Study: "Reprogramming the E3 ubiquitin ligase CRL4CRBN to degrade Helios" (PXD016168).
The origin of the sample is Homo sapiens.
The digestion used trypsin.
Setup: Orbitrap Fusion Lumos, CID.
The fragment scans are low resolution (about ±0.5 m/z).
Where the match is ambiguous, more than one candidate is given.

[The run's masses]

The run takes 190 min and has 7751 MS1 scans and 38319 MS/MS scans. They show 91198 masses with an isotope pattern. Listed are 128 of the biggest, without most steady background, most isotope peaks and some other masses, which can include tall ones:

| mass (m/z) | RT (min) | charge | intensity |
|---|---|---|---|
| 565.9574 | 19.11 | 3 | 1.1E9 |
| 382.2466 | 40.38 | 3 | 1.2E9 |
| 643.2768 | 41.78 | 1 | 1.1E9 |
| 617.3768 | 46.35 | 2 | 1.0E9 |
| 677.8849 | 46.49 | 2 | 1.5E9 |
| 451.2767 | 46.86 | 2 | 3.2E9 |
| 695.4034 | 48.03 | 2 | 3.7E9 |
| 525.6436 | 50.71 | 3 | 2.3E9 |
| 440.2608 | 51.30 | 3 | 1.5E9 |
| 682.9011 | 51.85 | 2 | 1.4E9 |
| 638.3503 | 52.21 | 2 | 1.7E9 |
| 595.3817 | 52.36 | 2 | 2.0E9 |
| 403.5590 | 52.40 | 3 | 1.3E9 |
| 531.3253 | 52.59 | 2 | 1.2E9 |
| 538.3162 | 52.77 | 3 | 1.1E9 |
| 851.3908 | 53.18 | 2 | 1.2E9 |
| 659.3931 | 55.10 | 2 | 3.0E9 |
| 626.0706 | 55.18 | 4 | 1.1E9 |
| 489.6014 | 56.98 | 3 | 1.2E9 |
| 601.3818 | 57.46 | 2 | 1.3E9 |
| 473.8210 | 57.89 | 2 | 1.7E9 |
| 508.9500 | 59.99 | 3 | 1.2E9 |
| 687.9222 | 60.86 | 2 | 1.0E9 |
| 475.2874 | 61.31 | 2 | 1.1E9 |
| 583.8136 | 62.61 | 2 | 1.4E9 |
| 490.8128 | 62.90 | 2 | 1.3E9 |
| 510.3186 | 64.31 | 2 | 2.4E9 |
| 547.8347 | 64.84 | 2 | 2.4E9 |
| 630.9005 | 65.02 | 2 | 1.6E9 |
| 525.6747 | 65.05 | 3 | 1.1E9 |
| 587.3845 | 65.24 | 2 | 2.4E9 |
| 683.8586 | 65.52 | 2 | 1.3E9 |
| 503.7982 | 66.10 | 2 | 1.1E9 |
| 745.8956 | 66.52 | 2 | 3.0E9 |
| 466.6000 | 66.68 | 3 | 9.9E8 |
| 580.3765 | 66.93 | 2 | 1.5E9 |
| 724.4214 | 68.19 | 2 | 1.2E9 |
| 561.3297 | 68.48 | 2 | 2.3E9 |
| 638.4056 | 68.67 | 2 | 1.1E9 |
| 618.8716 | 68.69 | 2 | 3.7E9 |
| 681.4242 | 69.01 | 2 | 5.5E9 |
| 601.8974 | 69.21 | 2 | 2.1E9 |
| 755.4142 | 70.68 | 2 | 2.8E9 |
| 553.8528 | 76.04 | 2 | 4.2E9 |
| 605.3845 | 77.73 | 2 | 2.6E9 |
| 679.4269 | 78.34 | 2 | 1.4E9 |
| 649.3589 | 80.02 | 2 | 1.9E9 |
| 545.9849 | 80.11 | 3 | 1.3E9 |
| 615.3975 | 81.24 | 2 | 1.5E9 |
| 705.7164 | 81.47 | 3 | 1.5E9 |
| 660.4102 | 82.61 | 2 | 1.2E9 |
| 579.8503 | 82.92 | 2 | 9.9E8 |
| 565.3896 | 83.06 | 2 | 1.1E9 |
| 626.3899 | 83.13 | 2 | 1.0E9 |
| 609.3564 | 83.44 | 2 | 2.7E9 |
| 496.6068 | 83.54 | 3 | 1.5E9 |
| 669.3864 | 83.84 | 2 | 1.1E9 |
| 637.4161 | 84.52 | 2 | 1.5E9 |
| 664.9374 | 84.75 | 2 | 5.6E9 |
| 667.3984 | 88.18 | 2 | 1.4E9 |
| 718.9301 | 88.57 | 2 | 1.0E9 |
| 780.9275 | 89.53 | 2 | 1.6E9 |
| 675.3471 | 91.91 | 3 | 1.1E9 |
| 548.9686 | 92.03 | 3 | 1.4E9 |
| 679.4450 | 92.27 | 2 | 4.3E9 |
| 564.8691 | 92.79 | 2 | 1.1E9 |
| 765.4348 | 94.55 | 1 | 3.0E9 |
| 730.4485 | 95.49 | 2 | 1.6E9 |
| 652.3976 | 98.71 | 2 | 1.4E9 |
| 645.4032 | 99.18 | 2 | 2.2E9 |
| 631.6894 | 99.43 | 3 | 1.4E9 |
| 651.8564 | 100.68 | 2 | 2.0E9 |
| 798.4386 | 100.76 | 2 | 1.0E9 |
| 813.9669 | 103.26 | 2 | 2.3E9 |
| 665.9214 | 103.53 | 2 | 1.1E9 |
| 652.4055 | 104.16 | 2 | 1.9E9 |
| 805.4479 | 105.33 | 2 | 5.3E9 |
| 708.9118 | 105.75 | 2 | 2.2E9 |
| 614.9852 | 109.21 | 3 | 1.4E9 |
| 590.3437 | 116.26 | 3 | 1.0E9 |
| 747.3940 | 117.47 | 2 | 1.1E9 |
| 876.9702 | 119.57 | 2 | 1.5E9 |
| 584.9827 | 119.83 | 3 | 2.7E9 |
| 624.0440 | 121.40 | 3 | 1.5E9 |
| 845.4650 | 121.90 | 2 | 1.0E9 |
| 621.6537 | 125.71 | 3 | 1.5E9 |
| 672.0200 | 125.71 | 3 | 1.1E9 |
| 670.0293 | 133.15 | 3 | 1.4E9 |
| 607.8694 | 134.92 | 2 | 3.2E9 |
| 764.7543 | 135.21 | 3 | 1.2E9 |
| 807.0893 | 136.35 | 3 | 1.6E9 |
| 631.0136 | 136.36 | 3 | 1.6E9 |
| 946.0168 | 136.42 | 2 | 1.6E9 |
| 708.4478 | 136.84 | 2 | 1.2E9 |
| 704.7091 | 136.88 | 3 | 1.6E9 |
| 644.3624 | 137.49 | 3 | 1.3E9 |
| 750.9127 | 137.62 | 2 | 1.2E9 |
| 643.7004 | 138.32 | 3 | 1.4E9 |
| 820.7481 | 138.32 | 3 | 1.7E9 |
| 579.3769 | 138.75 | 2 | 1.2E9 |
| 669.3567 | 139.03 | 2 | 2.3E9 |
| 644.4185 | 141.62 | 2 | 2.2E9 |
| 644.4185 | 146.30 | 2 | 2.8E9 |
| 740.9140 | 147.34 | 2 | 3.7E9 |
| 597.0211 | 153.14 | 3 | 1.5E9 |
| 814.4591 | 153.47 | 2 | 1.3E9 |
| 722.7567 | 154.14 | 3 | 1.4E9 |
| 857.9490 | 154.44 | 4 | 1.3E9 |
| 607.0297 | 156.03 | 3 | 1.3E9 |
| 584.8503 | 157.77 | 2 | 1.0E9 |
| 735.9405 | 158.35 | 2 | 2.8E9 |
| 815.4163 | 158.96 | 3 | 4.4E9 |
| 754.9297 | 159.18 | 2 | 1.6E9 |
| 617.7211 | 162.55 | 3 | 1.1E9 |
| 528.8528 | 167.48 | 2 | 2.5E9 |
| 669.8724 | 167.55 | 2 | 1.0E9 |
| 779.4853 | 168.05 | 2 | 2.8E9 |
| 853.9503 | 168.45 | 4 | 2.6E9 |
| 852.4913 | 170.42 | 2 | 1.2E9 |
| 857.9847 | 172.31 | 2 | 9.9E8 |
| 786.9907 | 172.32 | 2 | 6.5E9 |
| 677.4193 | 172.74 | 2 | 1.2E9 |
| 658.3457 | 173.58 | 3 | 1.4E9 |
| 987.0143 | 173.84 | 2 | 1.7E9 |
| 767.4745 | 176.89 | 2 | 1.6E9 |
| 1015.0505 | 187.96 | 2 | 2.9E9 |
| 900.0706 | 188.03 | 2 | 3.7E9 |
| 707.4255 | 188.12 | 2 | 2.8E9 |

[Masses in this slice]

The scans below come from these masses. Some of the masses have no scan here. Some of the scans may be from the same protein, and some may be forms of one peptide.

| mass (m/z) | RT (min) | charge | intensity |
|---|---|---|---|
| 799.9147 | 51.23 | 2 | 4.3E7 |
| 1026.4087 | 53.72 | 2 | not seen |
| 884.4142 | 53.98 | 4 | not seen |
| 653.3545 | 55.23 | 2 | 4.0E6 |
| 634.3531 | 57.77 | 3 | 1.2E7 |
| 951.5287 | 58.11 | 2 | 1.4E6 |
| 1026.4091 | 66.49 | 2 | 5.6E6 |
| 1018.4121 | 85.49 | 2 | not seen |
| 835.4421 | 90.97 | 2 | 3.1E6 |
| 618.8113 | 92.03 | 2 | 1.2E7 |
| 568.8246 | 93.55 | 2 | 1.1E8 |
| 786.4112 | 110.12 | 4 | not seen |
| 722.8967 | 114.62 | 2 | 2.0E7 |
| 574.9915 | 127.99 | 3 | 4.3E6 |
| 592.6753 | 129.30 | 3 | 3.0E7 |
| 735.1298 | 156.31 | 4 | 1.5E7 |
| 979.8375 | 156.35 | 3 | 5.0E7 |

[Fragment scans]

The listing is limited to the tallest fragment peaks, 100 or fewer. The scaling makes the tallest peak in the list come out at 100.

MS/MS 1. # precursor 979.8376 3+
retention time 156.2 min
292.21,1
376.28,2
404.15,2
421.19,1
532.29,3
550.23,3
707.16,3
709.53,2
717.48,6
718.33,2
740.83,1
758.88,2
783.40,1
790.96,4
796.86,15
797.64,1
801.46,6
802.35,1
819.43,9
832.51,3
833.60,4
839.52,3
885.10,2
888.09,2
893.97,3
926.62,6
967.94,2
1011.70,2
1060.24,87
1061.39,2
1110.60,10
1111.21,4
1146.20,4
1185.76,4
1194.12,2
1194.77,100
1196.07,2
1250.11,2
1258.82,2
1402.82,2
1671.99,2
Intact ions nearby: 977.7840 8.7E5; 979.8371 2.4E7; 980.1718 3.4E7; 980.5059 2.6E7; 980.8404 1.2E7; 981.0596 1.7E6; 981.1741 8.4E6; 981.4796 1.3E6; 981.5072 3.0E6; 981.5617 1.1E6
Likeliest peptide: EEYQPATPGLGMFVEVK(tmt)DPEDK(tmt)
Reliability: very high, 99%
Protein: Transmembrane emp24 domain-containing protein 9 (TMED9, Q9BVK6)
Peak identities:
  376.28 y1
  717.48 y4
  832.51 y5
  926.62 y12^2
  1060.24 y15^2
  707.16 y15^3
  1110.60 y16^2
  1146.20 y17^2
  1194.77 y18^2
  796.86 y18^3
  839.52 y19^3
  893.97 y20^3
  550.23 b4
  819.43 b7
  1185.76 y18-H2O^2
  532.29 b4-H2O
  801.46 b7-H2O

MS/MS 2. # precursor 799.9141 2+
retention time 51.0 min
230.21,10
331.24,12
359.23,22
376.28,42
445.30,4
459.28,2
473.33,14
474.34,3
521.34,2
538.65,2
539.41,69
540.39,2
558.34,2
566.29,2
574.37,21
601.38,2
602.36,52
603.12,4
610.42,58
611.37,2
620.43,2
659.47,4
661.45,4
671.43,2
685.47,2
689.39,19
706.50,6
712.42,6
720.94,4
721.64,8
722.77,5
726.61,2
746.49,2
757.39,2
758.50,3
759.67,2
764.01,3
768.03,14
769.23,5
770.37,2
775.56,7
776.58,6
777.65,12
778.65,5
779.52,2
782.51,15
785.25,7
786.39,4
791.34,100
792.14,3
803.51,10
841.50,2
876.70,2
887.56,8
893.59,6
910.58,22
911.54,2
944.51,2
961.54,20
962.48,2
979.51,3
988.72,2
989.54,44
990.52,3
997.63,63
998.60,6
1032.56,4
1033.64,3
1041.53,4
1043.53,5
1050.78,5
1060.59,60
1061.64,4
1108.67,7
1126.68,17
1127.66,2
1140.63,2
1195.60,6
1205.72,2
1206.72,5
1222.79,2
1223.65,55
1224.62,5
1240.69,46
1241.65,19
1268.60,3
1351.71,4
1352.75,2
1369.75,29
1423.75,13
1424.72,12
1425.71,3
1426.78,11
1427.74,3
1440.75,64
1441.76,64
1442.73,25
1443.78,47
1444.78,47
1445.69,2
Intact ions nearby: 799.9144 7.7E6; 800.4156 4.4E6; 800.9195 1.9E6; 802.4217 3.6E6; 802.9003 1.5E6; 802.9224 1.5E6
Likeliest peptide: (tmt)-ENESNWAYK(tmt)
Reliability: very high, 99%
Protein: GTPase IMAP family member 5 (GIMAP5, Q96F15)
Peak identities:
  376.28 y1
  539.41 y2
  610.42 y3
  910.58 y5
  997.63 y6
  1126.68 y7
  1240.69 y8
  359.23 b1
  473.33 b2
  602.36 b3
  689.39 b4
  803.51 b5
  989.54 b6
  1060.59 b7
  1223.65 b8
  893.59 y5-NH3
  979.51 y6-H2O
  1108.67 y7-H2O
  671.43 b4-H2O
  1043.53 b7-NH3
  1205.72 b8-H2O
  1206.72 b8-NH3
  331.24 a1
  445.30 a2
  574.37 a3
  661.45 a4
  961.54 a6
  1032.56 a7
  1195.60 a8
  791.34 p-H2O^2
  474.34 b2 isotope
  540.39 y2 isotope
  611.37 y3 isotope
  911.54 y5 isotope
  990.52 b6 isotope
  998.60 y6 isotope
  1061.64 b7 isotope
  1127.66 y7 isotope
  1224.62 b8 isotope
  1241.65 y8 isotope

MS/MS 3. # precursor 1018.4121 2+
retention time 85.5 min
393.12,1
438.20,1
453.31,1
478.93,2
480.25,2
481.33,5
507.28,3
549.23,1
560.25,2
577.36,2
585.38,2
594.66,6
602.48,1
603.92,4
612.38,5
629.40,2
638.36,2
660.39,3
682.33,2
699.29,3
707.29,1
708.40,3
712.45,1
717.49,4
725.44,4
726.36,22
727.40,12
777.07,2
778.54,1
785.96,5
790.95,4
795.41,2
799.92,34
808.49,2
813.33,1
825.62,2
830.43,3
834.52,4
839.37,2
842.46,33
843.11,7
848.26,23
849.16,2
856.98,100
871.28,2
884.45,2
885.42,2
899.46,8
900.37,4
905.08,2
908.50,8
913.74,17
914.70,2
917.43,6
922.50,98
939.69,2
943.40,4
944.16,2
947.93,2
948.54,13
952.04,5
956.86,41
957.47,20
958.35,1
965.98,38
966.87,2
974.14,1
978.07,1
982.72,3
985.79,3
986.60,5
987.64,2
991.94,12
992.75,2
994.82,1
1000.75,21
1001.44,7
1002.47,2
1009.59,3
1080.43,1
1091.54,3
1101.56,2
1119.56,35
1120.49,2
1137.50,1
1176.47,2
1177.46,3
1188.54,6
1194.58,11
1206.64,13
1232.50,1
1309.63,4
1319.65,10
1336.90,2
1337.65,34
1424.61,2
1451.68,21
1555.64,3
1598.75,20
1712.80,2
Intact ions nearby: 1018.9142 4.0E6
Likeliest peptide: (tmt)-GGHMDDGGYSMNFNMSS
Reliability: very high, 99%
Protein: RNA-binding motif protein, X chromosome (RBMX, P38159) (or a close relative)
Peak identities:
  438.20 y4
  699.29 y6
  830.43 y7
  917.43 y8
  1194.58 y11
  1555.64 y14
  481.33 b3
  612.38 b4
  727.40 b5
  842.46 b6
  899.46 b7
  1119.56 b9
  1206.64 b10
  1337.65 b11
  1451.68 b12
  726.36 b12^2
  1598.75 b13
  799.92 b13^2
  1712.80 b14
  856.98 b14^2
  922.50 b15^2
  965.98 b16^2
  682.33 y6-NH3
  1177.46 y11-NH3
  1188.54 b10-H2O
  1319.65 b11-H2O
  1091.54 a9
  1009.59 p-H2O^2

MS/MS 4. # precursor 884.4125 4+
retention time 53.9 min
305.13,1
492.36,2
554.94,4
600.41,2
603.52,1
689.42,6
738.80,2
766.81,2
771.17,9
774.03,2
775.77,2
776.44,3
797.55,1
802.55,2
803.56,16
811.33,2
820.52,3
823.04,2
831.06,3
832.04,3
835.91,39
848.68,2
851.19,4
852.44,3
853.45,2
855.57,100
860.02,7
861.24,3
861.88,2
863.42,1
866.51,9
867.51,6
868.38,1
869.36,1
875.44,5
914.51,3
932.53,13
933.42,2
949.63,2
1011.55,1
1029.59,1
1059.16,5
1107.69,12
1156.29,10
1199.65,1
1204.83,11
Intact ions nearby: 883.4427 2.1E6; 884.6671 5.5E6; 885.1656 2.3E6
Likeliest peptide: (tmt)-C(cam)EAVSSS(ph)PPPPPC(cam)AQNPLHPSPSHSAC(cam)K(tmt)
Reliability: moderate, 80%
Next best: (tmt)-C(cam)EAVSS(ph)SPPPPPC(cam)AQNPLHPSPSHSAC(cam)K(tmt) (very low, 5%)
Same sequence; the site is what is uncertain.
Protein: Homeobox protein Hox-B4 (HOXB4, P17483)
Peak identities for the leading candidate:
  831.06 y13^2
  1059.16 y17^2
  1107.69 y18^2
  738.80 y18^3
  1156.29 y19^2
  771.17 y19^3
  1204.83 y20^2
  803.56 y20^3
  835.91 y21^3
  689.42 b4
  776.44 b5
  932.53 b7-H3PO4
  933.42 b7-H3PO4 isotope

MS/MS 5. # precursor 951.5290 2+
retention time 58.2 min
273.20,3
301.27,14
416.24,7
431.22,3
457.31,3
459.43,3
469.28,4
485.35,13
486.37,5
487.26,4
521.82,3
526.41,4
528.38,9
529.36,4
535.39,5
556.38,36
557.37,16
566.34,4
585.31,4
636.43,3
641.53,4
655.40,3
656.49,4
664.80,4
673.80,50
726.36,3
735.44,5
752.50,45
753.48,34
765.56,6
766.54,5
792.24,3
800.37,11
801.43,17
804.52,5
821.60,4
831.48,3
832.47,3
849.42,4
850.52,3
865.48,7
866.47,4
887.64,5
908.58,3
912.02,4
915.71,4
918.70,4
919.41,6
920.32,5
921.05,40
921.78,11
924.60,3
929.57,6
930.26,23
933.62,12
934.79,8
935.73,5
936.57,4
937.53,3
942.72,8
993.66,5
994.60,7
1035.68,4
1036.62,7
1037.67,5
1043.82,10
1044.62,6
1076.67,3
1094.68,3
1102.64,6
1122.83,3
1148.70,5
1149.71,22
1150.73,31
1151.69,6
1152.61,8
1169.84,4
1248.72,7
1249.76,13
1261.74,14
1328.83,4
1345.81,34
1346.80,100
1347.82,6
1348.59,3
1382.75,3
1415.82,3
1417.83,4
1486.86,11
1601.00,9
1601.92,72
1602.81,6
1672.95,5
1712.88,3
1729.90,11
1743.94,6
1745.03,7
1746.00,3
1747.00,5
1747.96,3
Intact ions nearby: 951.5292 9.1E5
Likeliest peptide: (tmt)-APSAPPGTGALPPAAPSGR with an M+1 precursor
Reliability: very high, 99%
Protein: Probable E3 ubiquitin-protein ligase IRF2BPL (IRF2BPL, Q9H1B7)
Peak identities:
  416.24 y4
  655.40 y7
  752.50 y8
  865.48 y9
  993.66 y11
  1094.68 y12
  1248.72 y14
  1345.81 y15
  673.80 y15^2
  1601.00 y18
  801.43 y18^2
  301.27 b1
  485.35 b3
  556.38 b4
  908.58 b8
  1036.62 b10
  1149.71 b11
  735.44 y8-NH3
  1076.67 y12-H2O
  1328.83 y15-NH3
  1486.86 y17-NH3
  273.20 a1
  457.31 a3
  528.38 a4
  486.37 b3 isotope
  557.37 b4 isotope
  866.47 y9 isotope
  1037.67 b10 isotope

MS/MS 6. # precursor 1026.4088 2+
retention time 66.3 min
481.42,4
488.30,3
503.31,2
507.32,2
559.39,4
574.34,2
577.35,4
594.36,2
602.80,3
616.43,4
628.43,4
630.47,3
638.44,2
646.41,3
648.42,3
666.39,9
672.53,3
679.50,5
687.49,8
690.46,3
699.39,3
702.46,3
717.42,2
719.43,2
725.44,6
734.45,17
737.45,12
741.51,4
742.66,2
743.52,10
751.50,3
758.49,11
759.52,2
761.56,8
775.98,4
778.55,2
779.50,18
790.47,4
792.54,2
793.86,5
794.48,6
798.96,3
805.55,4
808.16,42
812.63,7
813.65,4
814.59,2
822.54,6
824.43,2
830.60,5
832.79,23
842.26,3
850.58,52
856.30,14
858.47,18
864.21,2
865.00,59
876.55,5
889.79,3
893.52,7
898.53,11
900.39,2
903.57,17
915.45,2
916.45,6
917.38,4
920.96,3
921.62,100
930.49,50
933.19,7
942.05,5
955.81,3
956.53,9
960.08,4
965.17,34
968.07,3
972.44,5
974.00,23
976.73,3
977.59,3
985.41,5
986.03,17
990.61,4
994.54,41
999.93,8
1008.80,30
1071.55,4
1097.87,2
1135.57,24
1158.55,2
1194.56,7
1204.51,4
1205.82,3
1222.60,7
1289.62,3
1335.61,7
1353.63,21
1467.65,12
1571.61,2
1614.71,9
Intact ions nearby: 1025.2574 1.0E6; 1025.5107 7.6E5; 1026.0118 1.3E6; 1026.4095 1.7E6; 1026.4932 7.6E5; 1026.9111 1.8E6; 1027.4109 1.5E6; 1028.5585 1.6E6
Against scan 3, the neutral mass is about 15.99 Da heavier. The peaks in common include that scan's b3 and y6. Moved by the same mass: that scan's b4 to 628.43, b5 to 743.52, b6 to 858.47, b7 to 915.45, b9 to 1135.57.
Likeliest peptide: (tmt)-GGHM(ox)DDGGYSMNFNMSS
Reliability: very high, 99%
Protein: RNA-binding motif protein, X chromosome (RBMX, P38159) (or a close relative)
Peak identities:
  699.39 y6
  1571.61 y14
  481.42 b3
  628.43 b4
  743.52 b5
  858.47 b6
  915.45 b7
  972.44 b8
  1135.57 b9
  1222.60 b10
  1353.63 b11
  1467.65 b12
  734.45 b12^2
  1614.71 b13
  808.16 b13^2
  865.00 b14^2
  930.49 b15^2
  974.00 b16^2
  900.39 y8-NH3
  725.44 b5-H2O
  1204.51 b10-H2O
  1335.61 b11-H2O
  921.62 b15-H2O^2

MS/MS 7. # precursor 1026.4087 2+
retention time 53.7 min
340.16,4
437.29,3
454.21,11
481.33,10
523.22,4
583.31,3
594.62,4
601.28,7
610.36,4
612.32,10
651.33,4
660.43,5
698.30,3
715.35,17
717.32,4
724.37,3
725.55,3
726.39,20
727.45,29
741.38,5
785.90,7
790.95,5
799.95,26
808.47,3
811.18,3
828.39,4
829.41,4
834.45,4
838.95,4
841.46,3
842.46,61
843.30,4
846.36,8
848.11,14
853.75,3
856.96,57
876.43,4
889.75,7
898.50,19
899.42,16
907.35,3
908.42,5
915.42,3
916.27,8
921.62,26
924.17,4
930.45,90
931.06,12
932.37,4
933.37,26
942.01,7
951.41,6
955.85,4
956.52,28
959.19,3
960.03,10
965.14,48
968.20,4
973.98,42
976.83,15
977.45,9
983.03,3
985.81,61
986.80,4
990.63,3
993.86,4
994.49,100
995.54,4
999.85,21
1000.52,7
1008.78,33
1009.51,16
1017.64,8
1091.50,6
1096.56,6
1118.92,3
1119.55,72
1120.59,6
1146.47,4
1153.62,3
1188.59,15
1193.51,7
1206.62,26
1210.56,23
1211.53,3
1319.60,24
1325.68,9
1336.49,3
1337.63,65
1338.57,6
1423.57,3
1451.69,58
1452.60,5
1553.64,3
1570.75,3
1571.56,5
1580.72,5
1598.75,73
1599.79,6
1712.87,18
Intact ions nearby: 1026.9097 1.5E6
Same precursor as scan 6, but 13 min earlier. A modification may sit on another residue here, which would move the fragments between the two sites. Shared peaks include that scan's b3, b15^2, b16^2 and y14.
Likeliest peptide: (tmt)-GGHMDDGGYSMNFNM(ox)SS
Reliability: very high, 99%
Protein: RNA-binding motif protein, X chromosome (RBMX, P38159) (or a close relative)
Peak identities:
  340.16 y3
  454.21 y4
  601.28 y5
  715.35 y6
  846.36 y7
  933.37 y8
  1096.56 y9
  1153.62 y10
  1210.56 y11
  1325.68 y12
  1571.56 y14
  481.33 b3
  612.32 b4
  727.45 b5
  842.46 b6
  956.52 b8
  1119.55 b9
  1206.62 b10
  1337.63 b11
  1451.69 b12
  726.39 b12^2
  1598.75 b13
  799.95 b13^2
  1712.87 b14
  856.96 b14^2
  930.45 b15^2
  973.98 b16^2
  437.29 y4-NH3
  583.31 y5-H2O
  698.30 y6-NH3
  828.39 y7-H2O
  915.42 y8-H2O
  1193.51 y11-NH3
  1423.57 y13-NH3
  1553.64 y14-H2O
  1188.59 b10-H2O
  1319.60 b11-H2O
  1580.72 b13-H2O
  848.11 b14-H2O^2
  921.62 b15-H2O^2
  1570.75 a13
  1017.64 p-H2O^2
  843.30 b6 isotope
  1120.59 b9 isotope
  1211.53 y11 isotope
  1338.57 b11 isotope
  1452.60 b12 isotope
  1599.79 b13 isotope

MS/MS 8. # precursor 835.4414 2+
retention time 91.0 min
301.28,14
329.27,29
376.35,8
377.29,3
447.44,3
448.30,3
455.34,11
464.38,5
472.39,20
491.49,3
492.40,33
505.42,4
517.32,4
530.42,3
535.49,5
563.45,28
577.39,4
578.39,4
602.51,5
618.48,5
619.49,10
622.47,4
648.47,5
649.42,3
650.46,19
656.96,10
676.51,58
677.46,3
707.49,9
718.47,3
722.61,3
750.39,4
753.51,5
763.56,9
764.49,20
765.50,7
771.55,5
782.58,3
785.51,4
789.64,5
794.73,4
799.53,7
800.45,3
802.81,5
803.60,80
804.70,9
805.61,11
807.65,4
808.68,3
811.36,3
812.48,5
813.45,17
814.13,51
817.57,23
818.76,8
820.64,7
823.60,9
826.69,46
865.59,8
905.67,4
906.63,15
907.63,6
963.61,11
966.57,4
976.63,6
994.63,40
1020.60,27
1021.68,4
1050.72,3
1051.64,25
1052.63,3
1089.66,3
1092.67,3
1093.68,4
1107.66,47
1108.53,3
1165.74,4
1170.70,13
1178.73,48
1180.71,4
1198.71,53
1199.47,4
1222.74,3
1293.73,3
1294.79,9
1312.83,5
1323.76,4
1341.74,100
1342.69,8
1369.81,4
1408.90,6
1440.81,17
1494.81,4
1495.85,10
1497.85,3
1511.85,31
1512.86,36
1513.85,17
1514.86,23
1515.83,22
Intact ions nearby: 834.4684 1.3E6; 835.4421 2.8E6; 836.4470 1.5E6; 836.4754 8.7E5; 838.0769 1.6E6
Likeliest peptide: (tmt)-VYASGGTEGFPLSR
Reliability: very high, 99%
Protein: AP-4 complex accessory subunit RUSC1 (RUSC1, Q9BVN2)
Peak identities:
  472.39 y4
  619.49 y5
  676.51 y6
  805.61 y7
  906.63 y8
  963.61 y9
  1020.60 y10
  1107.66 y11
  1178.73 y12
  1341.74 y13
  329.27 b1
  492.40 b2
  563.45 b3
  650.46 b4
  707.49 b5
  764.49 b6
  865.59 b7
  994.63 b8
  1051.64 b9
  1198.71 b10
  1408.90 b12
  1495.85 b13
  455.34 y4-NH3
  602.51 y5-NH3
  1089.66 y11-H2O
  1323.76 y13-H2O
  976.63 b8-H2O
  1180.71 b10-H2O
  301.28 a1
  464.38 a2
  535.49 a3
  622.47 a4
  966.57 a8
  1170.70 a10
  826.69 p-H2O^2
  677.46 y6 isotope
  765.50 b6 isotope
  907.63 y8 isotope
  1021.68 y10 isotope
  1052.63 b9 isotope
  1108.53 y11 isotope
  1342.69 y13 isotope

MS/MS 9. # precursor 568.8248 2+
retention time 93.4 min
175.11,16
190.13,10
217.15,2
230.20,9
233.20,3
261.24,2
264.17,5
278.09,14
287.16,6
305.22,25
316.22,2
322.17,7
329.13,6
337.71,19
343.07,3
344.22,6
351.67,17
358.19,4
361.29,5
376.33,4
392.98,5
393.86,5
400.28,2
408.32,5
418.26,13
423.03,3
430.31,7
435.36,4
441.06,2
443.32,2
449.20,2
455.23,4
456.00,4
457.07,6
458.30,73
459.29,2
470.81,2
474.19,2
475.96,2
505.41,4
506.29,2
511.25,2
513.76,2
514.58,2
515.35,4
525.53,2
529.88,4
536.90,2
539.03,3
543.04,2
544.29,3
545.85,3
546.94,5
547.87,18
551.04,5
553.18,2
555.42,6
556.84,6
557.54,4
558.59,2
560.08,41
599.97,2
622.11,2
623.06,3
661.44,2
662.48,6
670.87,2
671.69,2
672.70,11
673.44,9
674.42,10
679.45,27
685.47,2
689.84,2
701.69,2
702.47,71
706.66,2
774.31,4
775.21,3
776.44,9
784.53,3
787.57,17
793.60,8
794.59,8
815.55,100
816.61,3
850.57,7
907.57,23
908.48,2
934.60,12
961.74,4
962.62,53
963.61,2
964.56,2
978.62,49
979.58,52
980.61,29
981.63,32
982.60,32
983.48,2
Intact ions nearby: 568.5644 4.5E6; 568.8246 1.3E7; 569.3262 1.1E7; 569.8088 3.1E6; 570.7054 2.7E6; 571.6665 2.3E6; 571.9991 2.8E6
Likeliest peptide: (tmt)-GGNPFLFR
Reliability: very high, 99%
Protein: Protein Njmu-R1 (C17orf75, Q9HAS0)
Peak identities:
  175.11 y1
  322.17 y2
  435.36 y3
  679.45 y5
  793.60 y6
  850.57 y7
  287.16 b1
  344.22 b2
  458.30 b3
  555.42 b4
  702.47 b5
  815.55 b6
  962.62 b7
  305.22 y2-NH3
  418.26 y3-NH3
  662.48 y5-NH3
  776.44 y6-NH3
  430.31 a3
  674.42 a5
  787.57 a6
  934.60 a7
  560.08 p-H2O^2
  459.29 b3 isotope
  816.61 b6 isotope
  963.61 b7 isotope

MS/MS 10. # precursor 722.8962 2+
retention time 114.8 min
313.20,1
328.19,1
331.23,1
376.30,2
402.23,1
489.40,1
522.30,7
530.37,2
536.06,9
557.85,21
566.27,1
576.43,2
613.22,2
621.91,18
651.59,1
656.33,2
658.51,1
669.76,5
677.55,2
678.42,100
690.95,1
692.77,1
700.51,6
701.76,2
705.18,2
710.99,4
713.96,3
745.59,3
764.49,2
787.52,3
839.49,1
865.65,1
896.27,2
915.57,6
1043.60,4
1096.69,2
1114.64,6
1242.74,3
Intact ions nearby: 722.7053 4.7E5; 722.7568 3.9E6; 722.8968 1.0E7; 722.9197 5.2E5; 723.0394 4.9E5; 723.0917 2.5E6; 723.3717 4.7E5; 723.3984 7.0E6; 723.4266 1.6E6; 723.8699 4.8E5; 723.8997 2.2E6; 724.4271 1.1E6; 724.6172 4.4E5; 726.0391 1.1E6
Likeliest peptide: (tmt)-IEDLSQQAQLA
Reliability: high, 90%
Protein: Nascent polypeptide-associated complex subunit alpha (NACA, Q13765)
Peak identities:
  331.23 y3
  745.59 y7
  700.51 b4
  787.52 b5
  915.57 b6
  1043.60 b7
  1114.64 b8
  1242.74 b9
  1096.69 b8-H2O
  713.96 p-H2O^2

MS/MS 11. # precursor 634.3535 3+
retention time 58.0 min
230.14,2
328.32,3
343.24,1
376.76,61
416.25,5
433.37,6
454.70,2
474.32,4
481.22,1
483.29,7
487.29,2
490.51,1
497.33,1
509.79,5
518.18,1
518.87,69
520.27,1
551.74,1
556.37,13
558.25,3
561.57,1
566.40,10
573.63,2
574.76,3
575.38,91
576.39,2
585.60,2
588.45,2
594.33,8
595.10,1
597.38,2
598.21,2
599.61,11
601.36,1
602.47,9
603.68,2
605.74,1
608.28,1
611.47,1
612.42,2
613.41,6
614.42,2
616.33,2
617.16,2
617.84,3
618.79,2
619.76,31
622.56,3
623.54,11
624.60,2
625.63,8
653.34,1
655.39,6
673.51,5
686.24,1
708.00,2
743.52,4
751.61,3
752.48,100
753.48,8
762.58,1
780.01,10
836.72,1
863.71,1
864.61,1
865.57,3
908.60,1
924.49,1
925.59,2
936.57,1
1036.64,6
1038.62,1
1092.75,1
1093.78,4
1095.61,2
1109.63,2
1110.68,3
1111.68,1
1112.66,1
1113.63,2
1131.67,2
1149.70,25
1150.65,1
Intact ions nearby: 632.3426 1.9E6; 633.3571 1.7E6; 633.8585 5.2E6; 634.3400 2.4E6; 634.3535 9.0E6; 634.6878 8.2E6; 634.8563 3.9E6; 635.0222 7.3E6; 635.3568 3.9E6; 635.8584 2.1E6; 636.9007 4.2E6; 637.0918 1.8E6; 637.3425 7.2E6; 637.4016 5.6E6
Likeliest peptide: (tmt)-APSAPPGTGALPPAAPSGR
Reliability: very high, 99%
Protein: Probable E3 ubiquitin-protein ligase IRF2BPL (IRF2BPL, Q9H1B7)
Peak identities:
  416.25 y4
  487.29 y5
  558.25 y6
  655.39 y7
  328.32 y7^2
  752.48 y8
  376.76 y8^2
  865.57 y9
  433.37 y9^2
  673.51 y15^2
  556.37 b4
  483.29 b9^2
  1036.64 b10
  518.87 b10^2
  1149.70 b11
  575.38 b11^2
  474.32 b9-H2O^2
  509.79 b10-H2O^2
  566.40 b11-H2O^2
  753.48 y8 isotope
  1150.65 b11 isotope

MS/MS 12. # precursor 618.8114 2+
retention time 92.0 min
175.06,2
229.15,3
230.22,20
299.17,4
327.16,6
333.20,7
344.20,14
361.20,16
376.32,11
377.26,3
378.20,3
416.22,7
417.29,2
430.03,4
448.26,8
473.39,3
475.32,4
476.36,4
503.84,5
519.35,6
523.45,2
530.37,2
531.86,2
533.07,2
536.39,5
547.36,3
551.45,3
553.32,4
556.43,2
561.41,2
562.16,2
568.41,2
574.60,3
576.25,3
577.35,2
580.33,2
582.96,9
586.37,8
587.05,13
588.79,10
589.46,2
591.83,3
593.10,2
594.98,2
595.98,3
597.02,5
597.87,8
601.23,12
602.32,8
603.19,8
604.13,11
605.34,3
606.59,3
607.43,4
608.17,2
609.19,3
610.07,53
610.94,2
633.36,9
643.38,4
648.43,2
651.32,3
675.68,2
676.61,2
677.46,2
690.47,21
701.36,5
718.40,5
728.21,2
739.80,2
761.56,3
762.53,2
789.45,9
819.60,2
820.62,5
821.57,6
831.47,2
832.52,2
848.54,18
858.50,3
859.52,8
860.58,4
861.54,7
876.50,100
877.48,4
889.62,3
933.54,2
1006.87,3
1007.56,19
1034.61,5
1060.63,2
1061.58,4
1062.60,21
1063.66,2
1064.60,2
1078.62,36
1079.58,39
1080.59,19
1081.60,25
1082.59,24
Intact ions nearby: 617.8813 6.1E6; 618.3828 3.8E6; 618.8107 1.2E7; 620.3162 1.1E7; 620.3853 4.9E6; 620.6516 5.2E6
Likeliest peptide: (tmt)-MSANGWWR
Reliability: very high, 99%
Protein: Guanine nucleotide exchange factor VAV3 (VAV3, Q9UKW4)
Peak identities:
  547.36 y3
  718.40 y5
  789.45 y6
  876.50 y7
  448.26 b2
  519.35 b3
  633.36 b4
  690.47 b5
  1062.60 b7
  344.20 y2-NH3
  530.37 y3-NH3
  586.37 y4-H2O
  701.36 y5-NH3
  333.20 a1
  1034.61 a7
  361.20 y2 or b1
  859.52 b6-NH3 or y7-NH3
  610.07 p-H2O^2
  877.48 y7 isotope
  1063.66 b7 isotope

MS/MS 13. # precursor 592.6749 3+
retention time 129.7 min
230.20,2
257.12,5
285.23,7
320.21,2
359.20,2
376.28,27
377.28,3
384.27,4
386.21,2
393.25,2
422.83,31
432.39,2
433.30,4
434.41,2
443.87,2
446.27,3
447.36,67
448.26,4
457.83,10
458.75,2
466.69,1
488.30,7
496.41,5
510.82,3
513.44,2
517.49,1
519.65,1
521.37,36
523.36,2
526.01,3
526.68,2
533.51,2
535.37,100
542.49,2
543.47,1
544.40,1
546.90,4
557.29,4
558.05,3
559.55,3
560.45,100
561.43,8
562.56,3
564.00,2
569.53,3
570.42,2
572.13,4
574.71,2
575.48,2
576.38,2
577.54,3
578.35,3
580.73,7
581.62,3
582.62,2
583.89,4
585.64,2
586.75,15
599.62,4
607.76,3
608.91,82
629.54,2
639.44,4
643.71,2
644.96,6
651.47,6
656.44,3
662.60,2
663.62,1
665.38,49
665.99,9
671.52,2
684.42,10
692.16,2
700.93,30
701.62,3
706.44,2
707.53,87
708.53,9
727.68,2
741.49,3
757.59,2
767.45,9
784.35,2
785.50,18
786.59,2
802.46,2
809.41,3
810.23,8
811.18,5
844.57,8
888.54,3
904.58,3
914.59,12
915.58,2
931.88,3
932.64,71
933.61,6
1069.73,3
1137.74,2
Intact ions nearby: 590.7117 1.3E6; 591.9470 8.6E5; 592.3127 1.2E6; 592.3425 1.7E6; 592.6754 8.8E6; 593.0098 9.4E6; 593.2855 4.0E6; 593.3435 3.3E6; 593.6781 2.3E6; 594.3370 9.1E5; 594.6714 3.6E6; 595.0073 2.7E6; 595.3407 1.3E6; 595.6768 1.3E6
Likeliest peptide: (tmt)-EEPVTFHFLAK(tmt)
Reliability: very high, 99%
Protein: Merlin (NF2, P35240)
Peak identities:
  376.28 y1
  447.36 y2
  560.45 y3
  707.53 y4
  844.57 y5
  422.83 y5^2
  496.41 y6^2
  546.90 y7^2
  644.96 y9^2
  488.30 b2
  684.42 b4
  785.50 b5
  932.64 b6
  1069.73 b7
  535.37 b7^2
  608.91 b8^2
  665.38 b9^2
  700.93 b10^2
  767.45 b5-H2O
  914.59 b6-H2O
  457.83 b6-H2O^2
  586.75 p-H2O^3
  377.28 y1 isotope
  448.26 y2 isotope
  561.43 y3 isotope
  708.53 y4 isotope
  786.59 b5 isotope
  915.58 b6-H2O isotope
  933.61 b6 isotope

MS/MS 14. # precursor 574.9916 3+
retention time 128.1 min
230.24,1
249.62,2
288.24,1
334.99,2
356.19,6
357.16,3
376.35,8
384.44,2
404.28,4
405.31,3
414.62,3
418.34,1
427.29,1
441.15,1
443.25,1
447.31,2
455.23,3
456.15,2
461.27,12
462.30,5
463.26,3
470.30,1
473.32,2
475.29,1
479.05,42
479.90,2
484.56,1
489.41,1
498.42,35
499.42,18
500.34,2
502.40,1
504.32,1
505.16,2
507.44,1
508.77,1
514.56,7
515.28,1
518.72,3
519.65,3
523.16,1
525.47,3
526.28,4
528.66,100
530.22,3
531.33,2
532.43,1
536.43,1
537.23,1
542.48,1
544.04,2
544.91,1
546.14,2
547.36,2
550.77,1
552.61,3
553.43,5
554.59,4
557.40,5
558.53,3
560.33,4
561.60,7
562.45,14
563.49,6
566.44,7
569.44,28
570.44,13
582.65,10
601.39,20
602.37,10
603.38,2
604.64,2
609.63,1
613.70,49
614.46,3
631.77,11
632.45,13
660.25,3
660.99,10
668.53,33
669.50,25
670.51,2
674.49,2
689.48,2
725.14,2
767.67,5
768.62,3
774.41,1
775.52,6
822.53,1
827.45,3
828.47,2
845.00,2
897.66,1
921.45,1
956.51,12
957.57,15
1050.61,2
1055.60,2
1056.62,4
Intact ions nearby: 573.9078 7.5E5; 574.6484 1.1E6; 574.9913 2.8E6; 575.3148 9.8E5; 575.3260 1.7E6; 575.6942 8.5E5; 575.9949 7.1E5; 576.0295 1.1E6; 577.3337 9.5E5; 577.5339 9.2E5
Likeliest peptide: (tmt)-DGQAPEEVVAPLLR
Reliability: very high, 99%
Protein: Tubulin polyglutamylase complex subunit 1 (TPGS1, Q6ZTW0)
Peak identities:
  498.42 y4
  569.44 y5
  668.53 y6
  767.67 y7
  601.39 b4
  827.45 b6
  956.51 b7
  479.05 b7^2
  1055.60 b8
  528.66 b8^2
  613.70 b10^2
  570.44 y5 isotope
  602.37 b4 isotope
  828.47 b6 isotope

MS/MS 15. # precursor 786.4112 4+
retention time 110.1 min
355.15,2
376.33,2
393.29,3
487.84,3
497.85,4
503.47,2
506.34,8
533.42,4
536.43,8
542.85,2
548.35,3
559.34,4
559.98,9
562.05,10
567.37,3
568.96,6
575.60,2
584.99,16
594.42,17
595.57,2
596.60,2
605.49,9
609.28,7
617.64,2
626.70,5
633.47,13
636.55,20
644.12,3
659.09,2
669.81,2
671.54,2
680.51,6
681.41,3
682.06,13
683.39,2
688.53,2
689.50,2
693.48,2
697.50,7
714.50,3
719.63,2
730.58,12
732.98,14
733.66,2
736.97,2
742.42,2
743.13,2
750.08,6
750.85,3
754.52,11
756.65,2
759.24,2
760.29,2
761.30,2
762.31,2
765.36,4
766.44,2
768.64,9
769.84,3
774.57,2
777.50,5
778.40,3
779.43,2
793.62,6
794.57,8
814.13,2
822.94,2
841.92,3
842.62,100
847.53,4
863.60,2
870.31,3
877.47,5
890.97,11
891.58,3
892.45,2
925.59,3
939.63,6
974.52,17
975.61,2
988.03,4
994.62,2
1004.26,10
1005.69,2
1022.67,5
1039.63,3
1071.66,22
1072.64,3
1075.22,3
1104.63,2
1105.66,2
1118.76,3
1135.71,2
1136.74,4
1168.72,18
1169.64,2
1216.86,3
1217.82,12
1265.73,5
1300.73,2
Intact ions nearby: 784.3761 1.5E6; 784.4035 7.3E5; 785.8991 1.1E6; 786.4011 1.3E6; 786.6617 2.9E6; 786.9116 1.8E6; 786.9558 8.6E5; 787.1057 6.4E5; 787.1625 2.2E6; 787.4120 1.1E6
Likeliest peptide: (tmt)-LTMSAGGFAAPGHAAGGPPPPPPPLGPHSNR
Reliability: very high, 98%
Protein: Probable E3 ubiquitin-protein ligase IRF2BPL (IRF2BPL, Q9H1B7)
Peak identities:
  877.47 y8
  974.52 y9
  1071.66 y10
  536.43 y10^2
  1168.72 y11
  584.99 y11^2
  1265.73 y12
  633.47 y12^2
  682.06 y13^2
  730.58 y14^2
  1004.26 y21^2
  1039.63 y22^2
  1075.22 y23^2
  847.53 b7
  1136.74 b10
  842.62 b17^2
  890.97 b18^2
  939.63 b19^2
  988.03 b20^2
  975.61 y9 isotope
  1072.64 y10 isotope
  1169.64 y11 isotope

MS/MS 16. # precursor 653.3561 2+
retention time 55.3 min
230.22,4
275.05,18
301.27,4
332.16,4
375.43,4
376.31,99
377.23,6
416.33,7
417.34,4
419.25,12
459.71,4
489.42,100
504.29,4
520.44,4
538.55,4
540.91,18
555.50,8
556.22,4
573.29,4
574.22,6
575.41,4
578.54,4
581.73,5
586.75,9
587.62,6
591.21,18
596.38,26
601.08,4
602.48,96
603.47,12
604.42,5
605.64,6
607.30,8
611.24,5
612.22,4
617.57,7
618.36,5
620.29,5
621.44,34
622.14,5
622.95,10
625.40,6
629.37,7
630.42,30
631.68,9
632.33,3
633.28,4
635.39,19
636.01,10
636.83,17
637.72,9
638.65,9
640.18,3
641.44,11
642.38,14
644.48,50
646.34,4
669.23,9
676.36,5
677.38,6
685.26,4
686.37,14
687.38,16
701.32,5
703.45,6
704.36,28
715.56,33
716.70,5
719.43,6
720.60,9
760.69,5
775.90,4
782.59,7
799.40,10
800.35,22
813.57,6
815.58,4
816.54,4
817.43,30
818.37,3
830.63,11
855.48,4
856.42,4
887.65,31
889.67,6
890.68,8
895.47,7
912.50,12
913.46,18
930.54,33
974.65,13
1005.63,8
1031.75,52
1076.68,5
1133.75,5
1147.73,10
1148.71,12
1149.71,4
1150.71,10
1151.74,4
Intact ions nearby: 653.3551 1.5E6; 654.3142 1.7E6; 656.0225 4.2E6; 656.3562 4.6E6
Likeliest peptide: NC(cam)GSGDILLK(tmt)
Reliability: very high, 99%
Protein: Protein Njmu-R1 (C17orf75, Q9HAS0)
Peak identities:
  376.31 y1
  489.42 y2
  602.48 y3
  715.56 y4
  830.63 y5
  887.65 y6
  974.65 y7
  1031.75 y8
  596.38 y9^2
  275.05 b2
  332.16 b3
  419.25 b4
  591.21 b6
  704.36 b7
  817.43 b8
  930.54 b9
  813.57 y5-NH3
  573.29 b6-H2O
  574.22 b6-NH3
  686.37 b7-H2O
  687.38 b7-NH3
  799.40 b8-H2O
  800.35 b8-NH3
  912.50 b9-H2O
  913.46 b9-NH3
  676.36 a7
  644.48 p-H2O^2
  377.23 y1 isotope
  603.47 y3 isotope
  716.70 y4 isotope
  818.37 b8 isotope

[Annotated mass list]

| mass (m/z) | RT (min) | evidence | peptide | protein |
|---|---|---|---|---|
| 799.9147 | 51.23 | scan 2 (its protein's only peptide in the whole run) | (tmt)-ENESNWAYK(tmt) | GIMAP5 (rests on one peptide) |
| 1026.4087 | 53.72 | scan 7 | (tmt)-GGHMDDGGYSMNFNM(ox)SS | RBMX (or a close relative) |
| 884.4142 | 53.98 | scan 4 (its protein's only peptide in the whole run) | (tmt)-C(cam)EAVSSS(ph)PPPPPC(cam)AQNPLHPSPSHSAC(cam)K(tmt) (site uncertain) | HOXB4 (rests on one peptide) |
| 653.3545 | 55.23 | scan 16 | NC(cam)GSGDILLK(tmt) | C17orf75 |
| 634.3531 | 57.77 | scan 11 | (tmt)-APSAPPGTGALPPAAPSGR | IRF2BPL |
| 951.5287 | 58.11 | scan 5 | (tmt)-APSAPPGTGALPPAAPSGR with an M+1 precursor | IRF2BPL |
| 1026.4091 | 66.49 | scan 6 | (tmt)-GGHM(ox)DDGGYSMNFNMSS | RBMX (or a close relative) |
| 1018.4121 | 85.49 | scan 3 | (tmt)-GGHMDDGGYSMNFNMSS | RBMX (or a close relative) |
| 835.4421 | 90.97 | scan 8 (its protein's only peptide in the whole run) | (tmt)-VYASGGTEGFPLSR | RUSC1 (rests on one peptide) |
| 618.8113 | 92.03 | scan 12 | (tmt)-MSANGWWR | VAV3 |
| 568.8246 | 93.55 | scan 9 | (tmt)-GGNPFLFR | C17orf75 |
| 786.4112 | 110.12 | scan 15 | (tmt)-LTMSAGGFAAPGHAAGGPPPPPPPLGPHSNR | IRF2BPL |
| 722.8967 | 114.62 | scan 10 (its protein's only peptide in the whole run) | (tmt)-IEDLSQQAQLA | NACA (rests on one peptide) |
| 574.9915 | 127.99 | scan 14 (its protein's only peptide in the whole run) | (tmt)-DGQAPEEVVAPLLR | TPGS1 (rests on one peptide) |
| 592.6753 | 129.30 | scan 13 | (tmt)-EEPVTFHFLAK(tmt) | NF2 |
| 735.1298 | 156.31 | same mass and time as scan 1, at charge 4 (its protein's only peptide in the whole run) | EEYQPATPGLGMFVEVK(tmt)DPEDK(tmt) | TMED9 (rests on one peptide) |
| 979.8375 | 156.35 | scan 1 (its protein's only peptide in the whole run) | EEYQPATPGLGMFVEVK(tmt)DPEDK(tmt) | TMED9 (rests on one peptide) |

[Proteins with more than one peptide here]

- Scans 5, 11 and 15: 2 peptides of Probable E3 ubiquitin-protein ligase IRF2BPL (IRF2BPL, Q9H1B7). These scans cover residues 517-535 and 579-609 of its 796 residues.
- Scans 9 and 16: 2 peptides of Protein Njmu-R1 (C17orf75, Q9HAS0). These scans cover residues 309-316 and 356-365 of its 396 residues.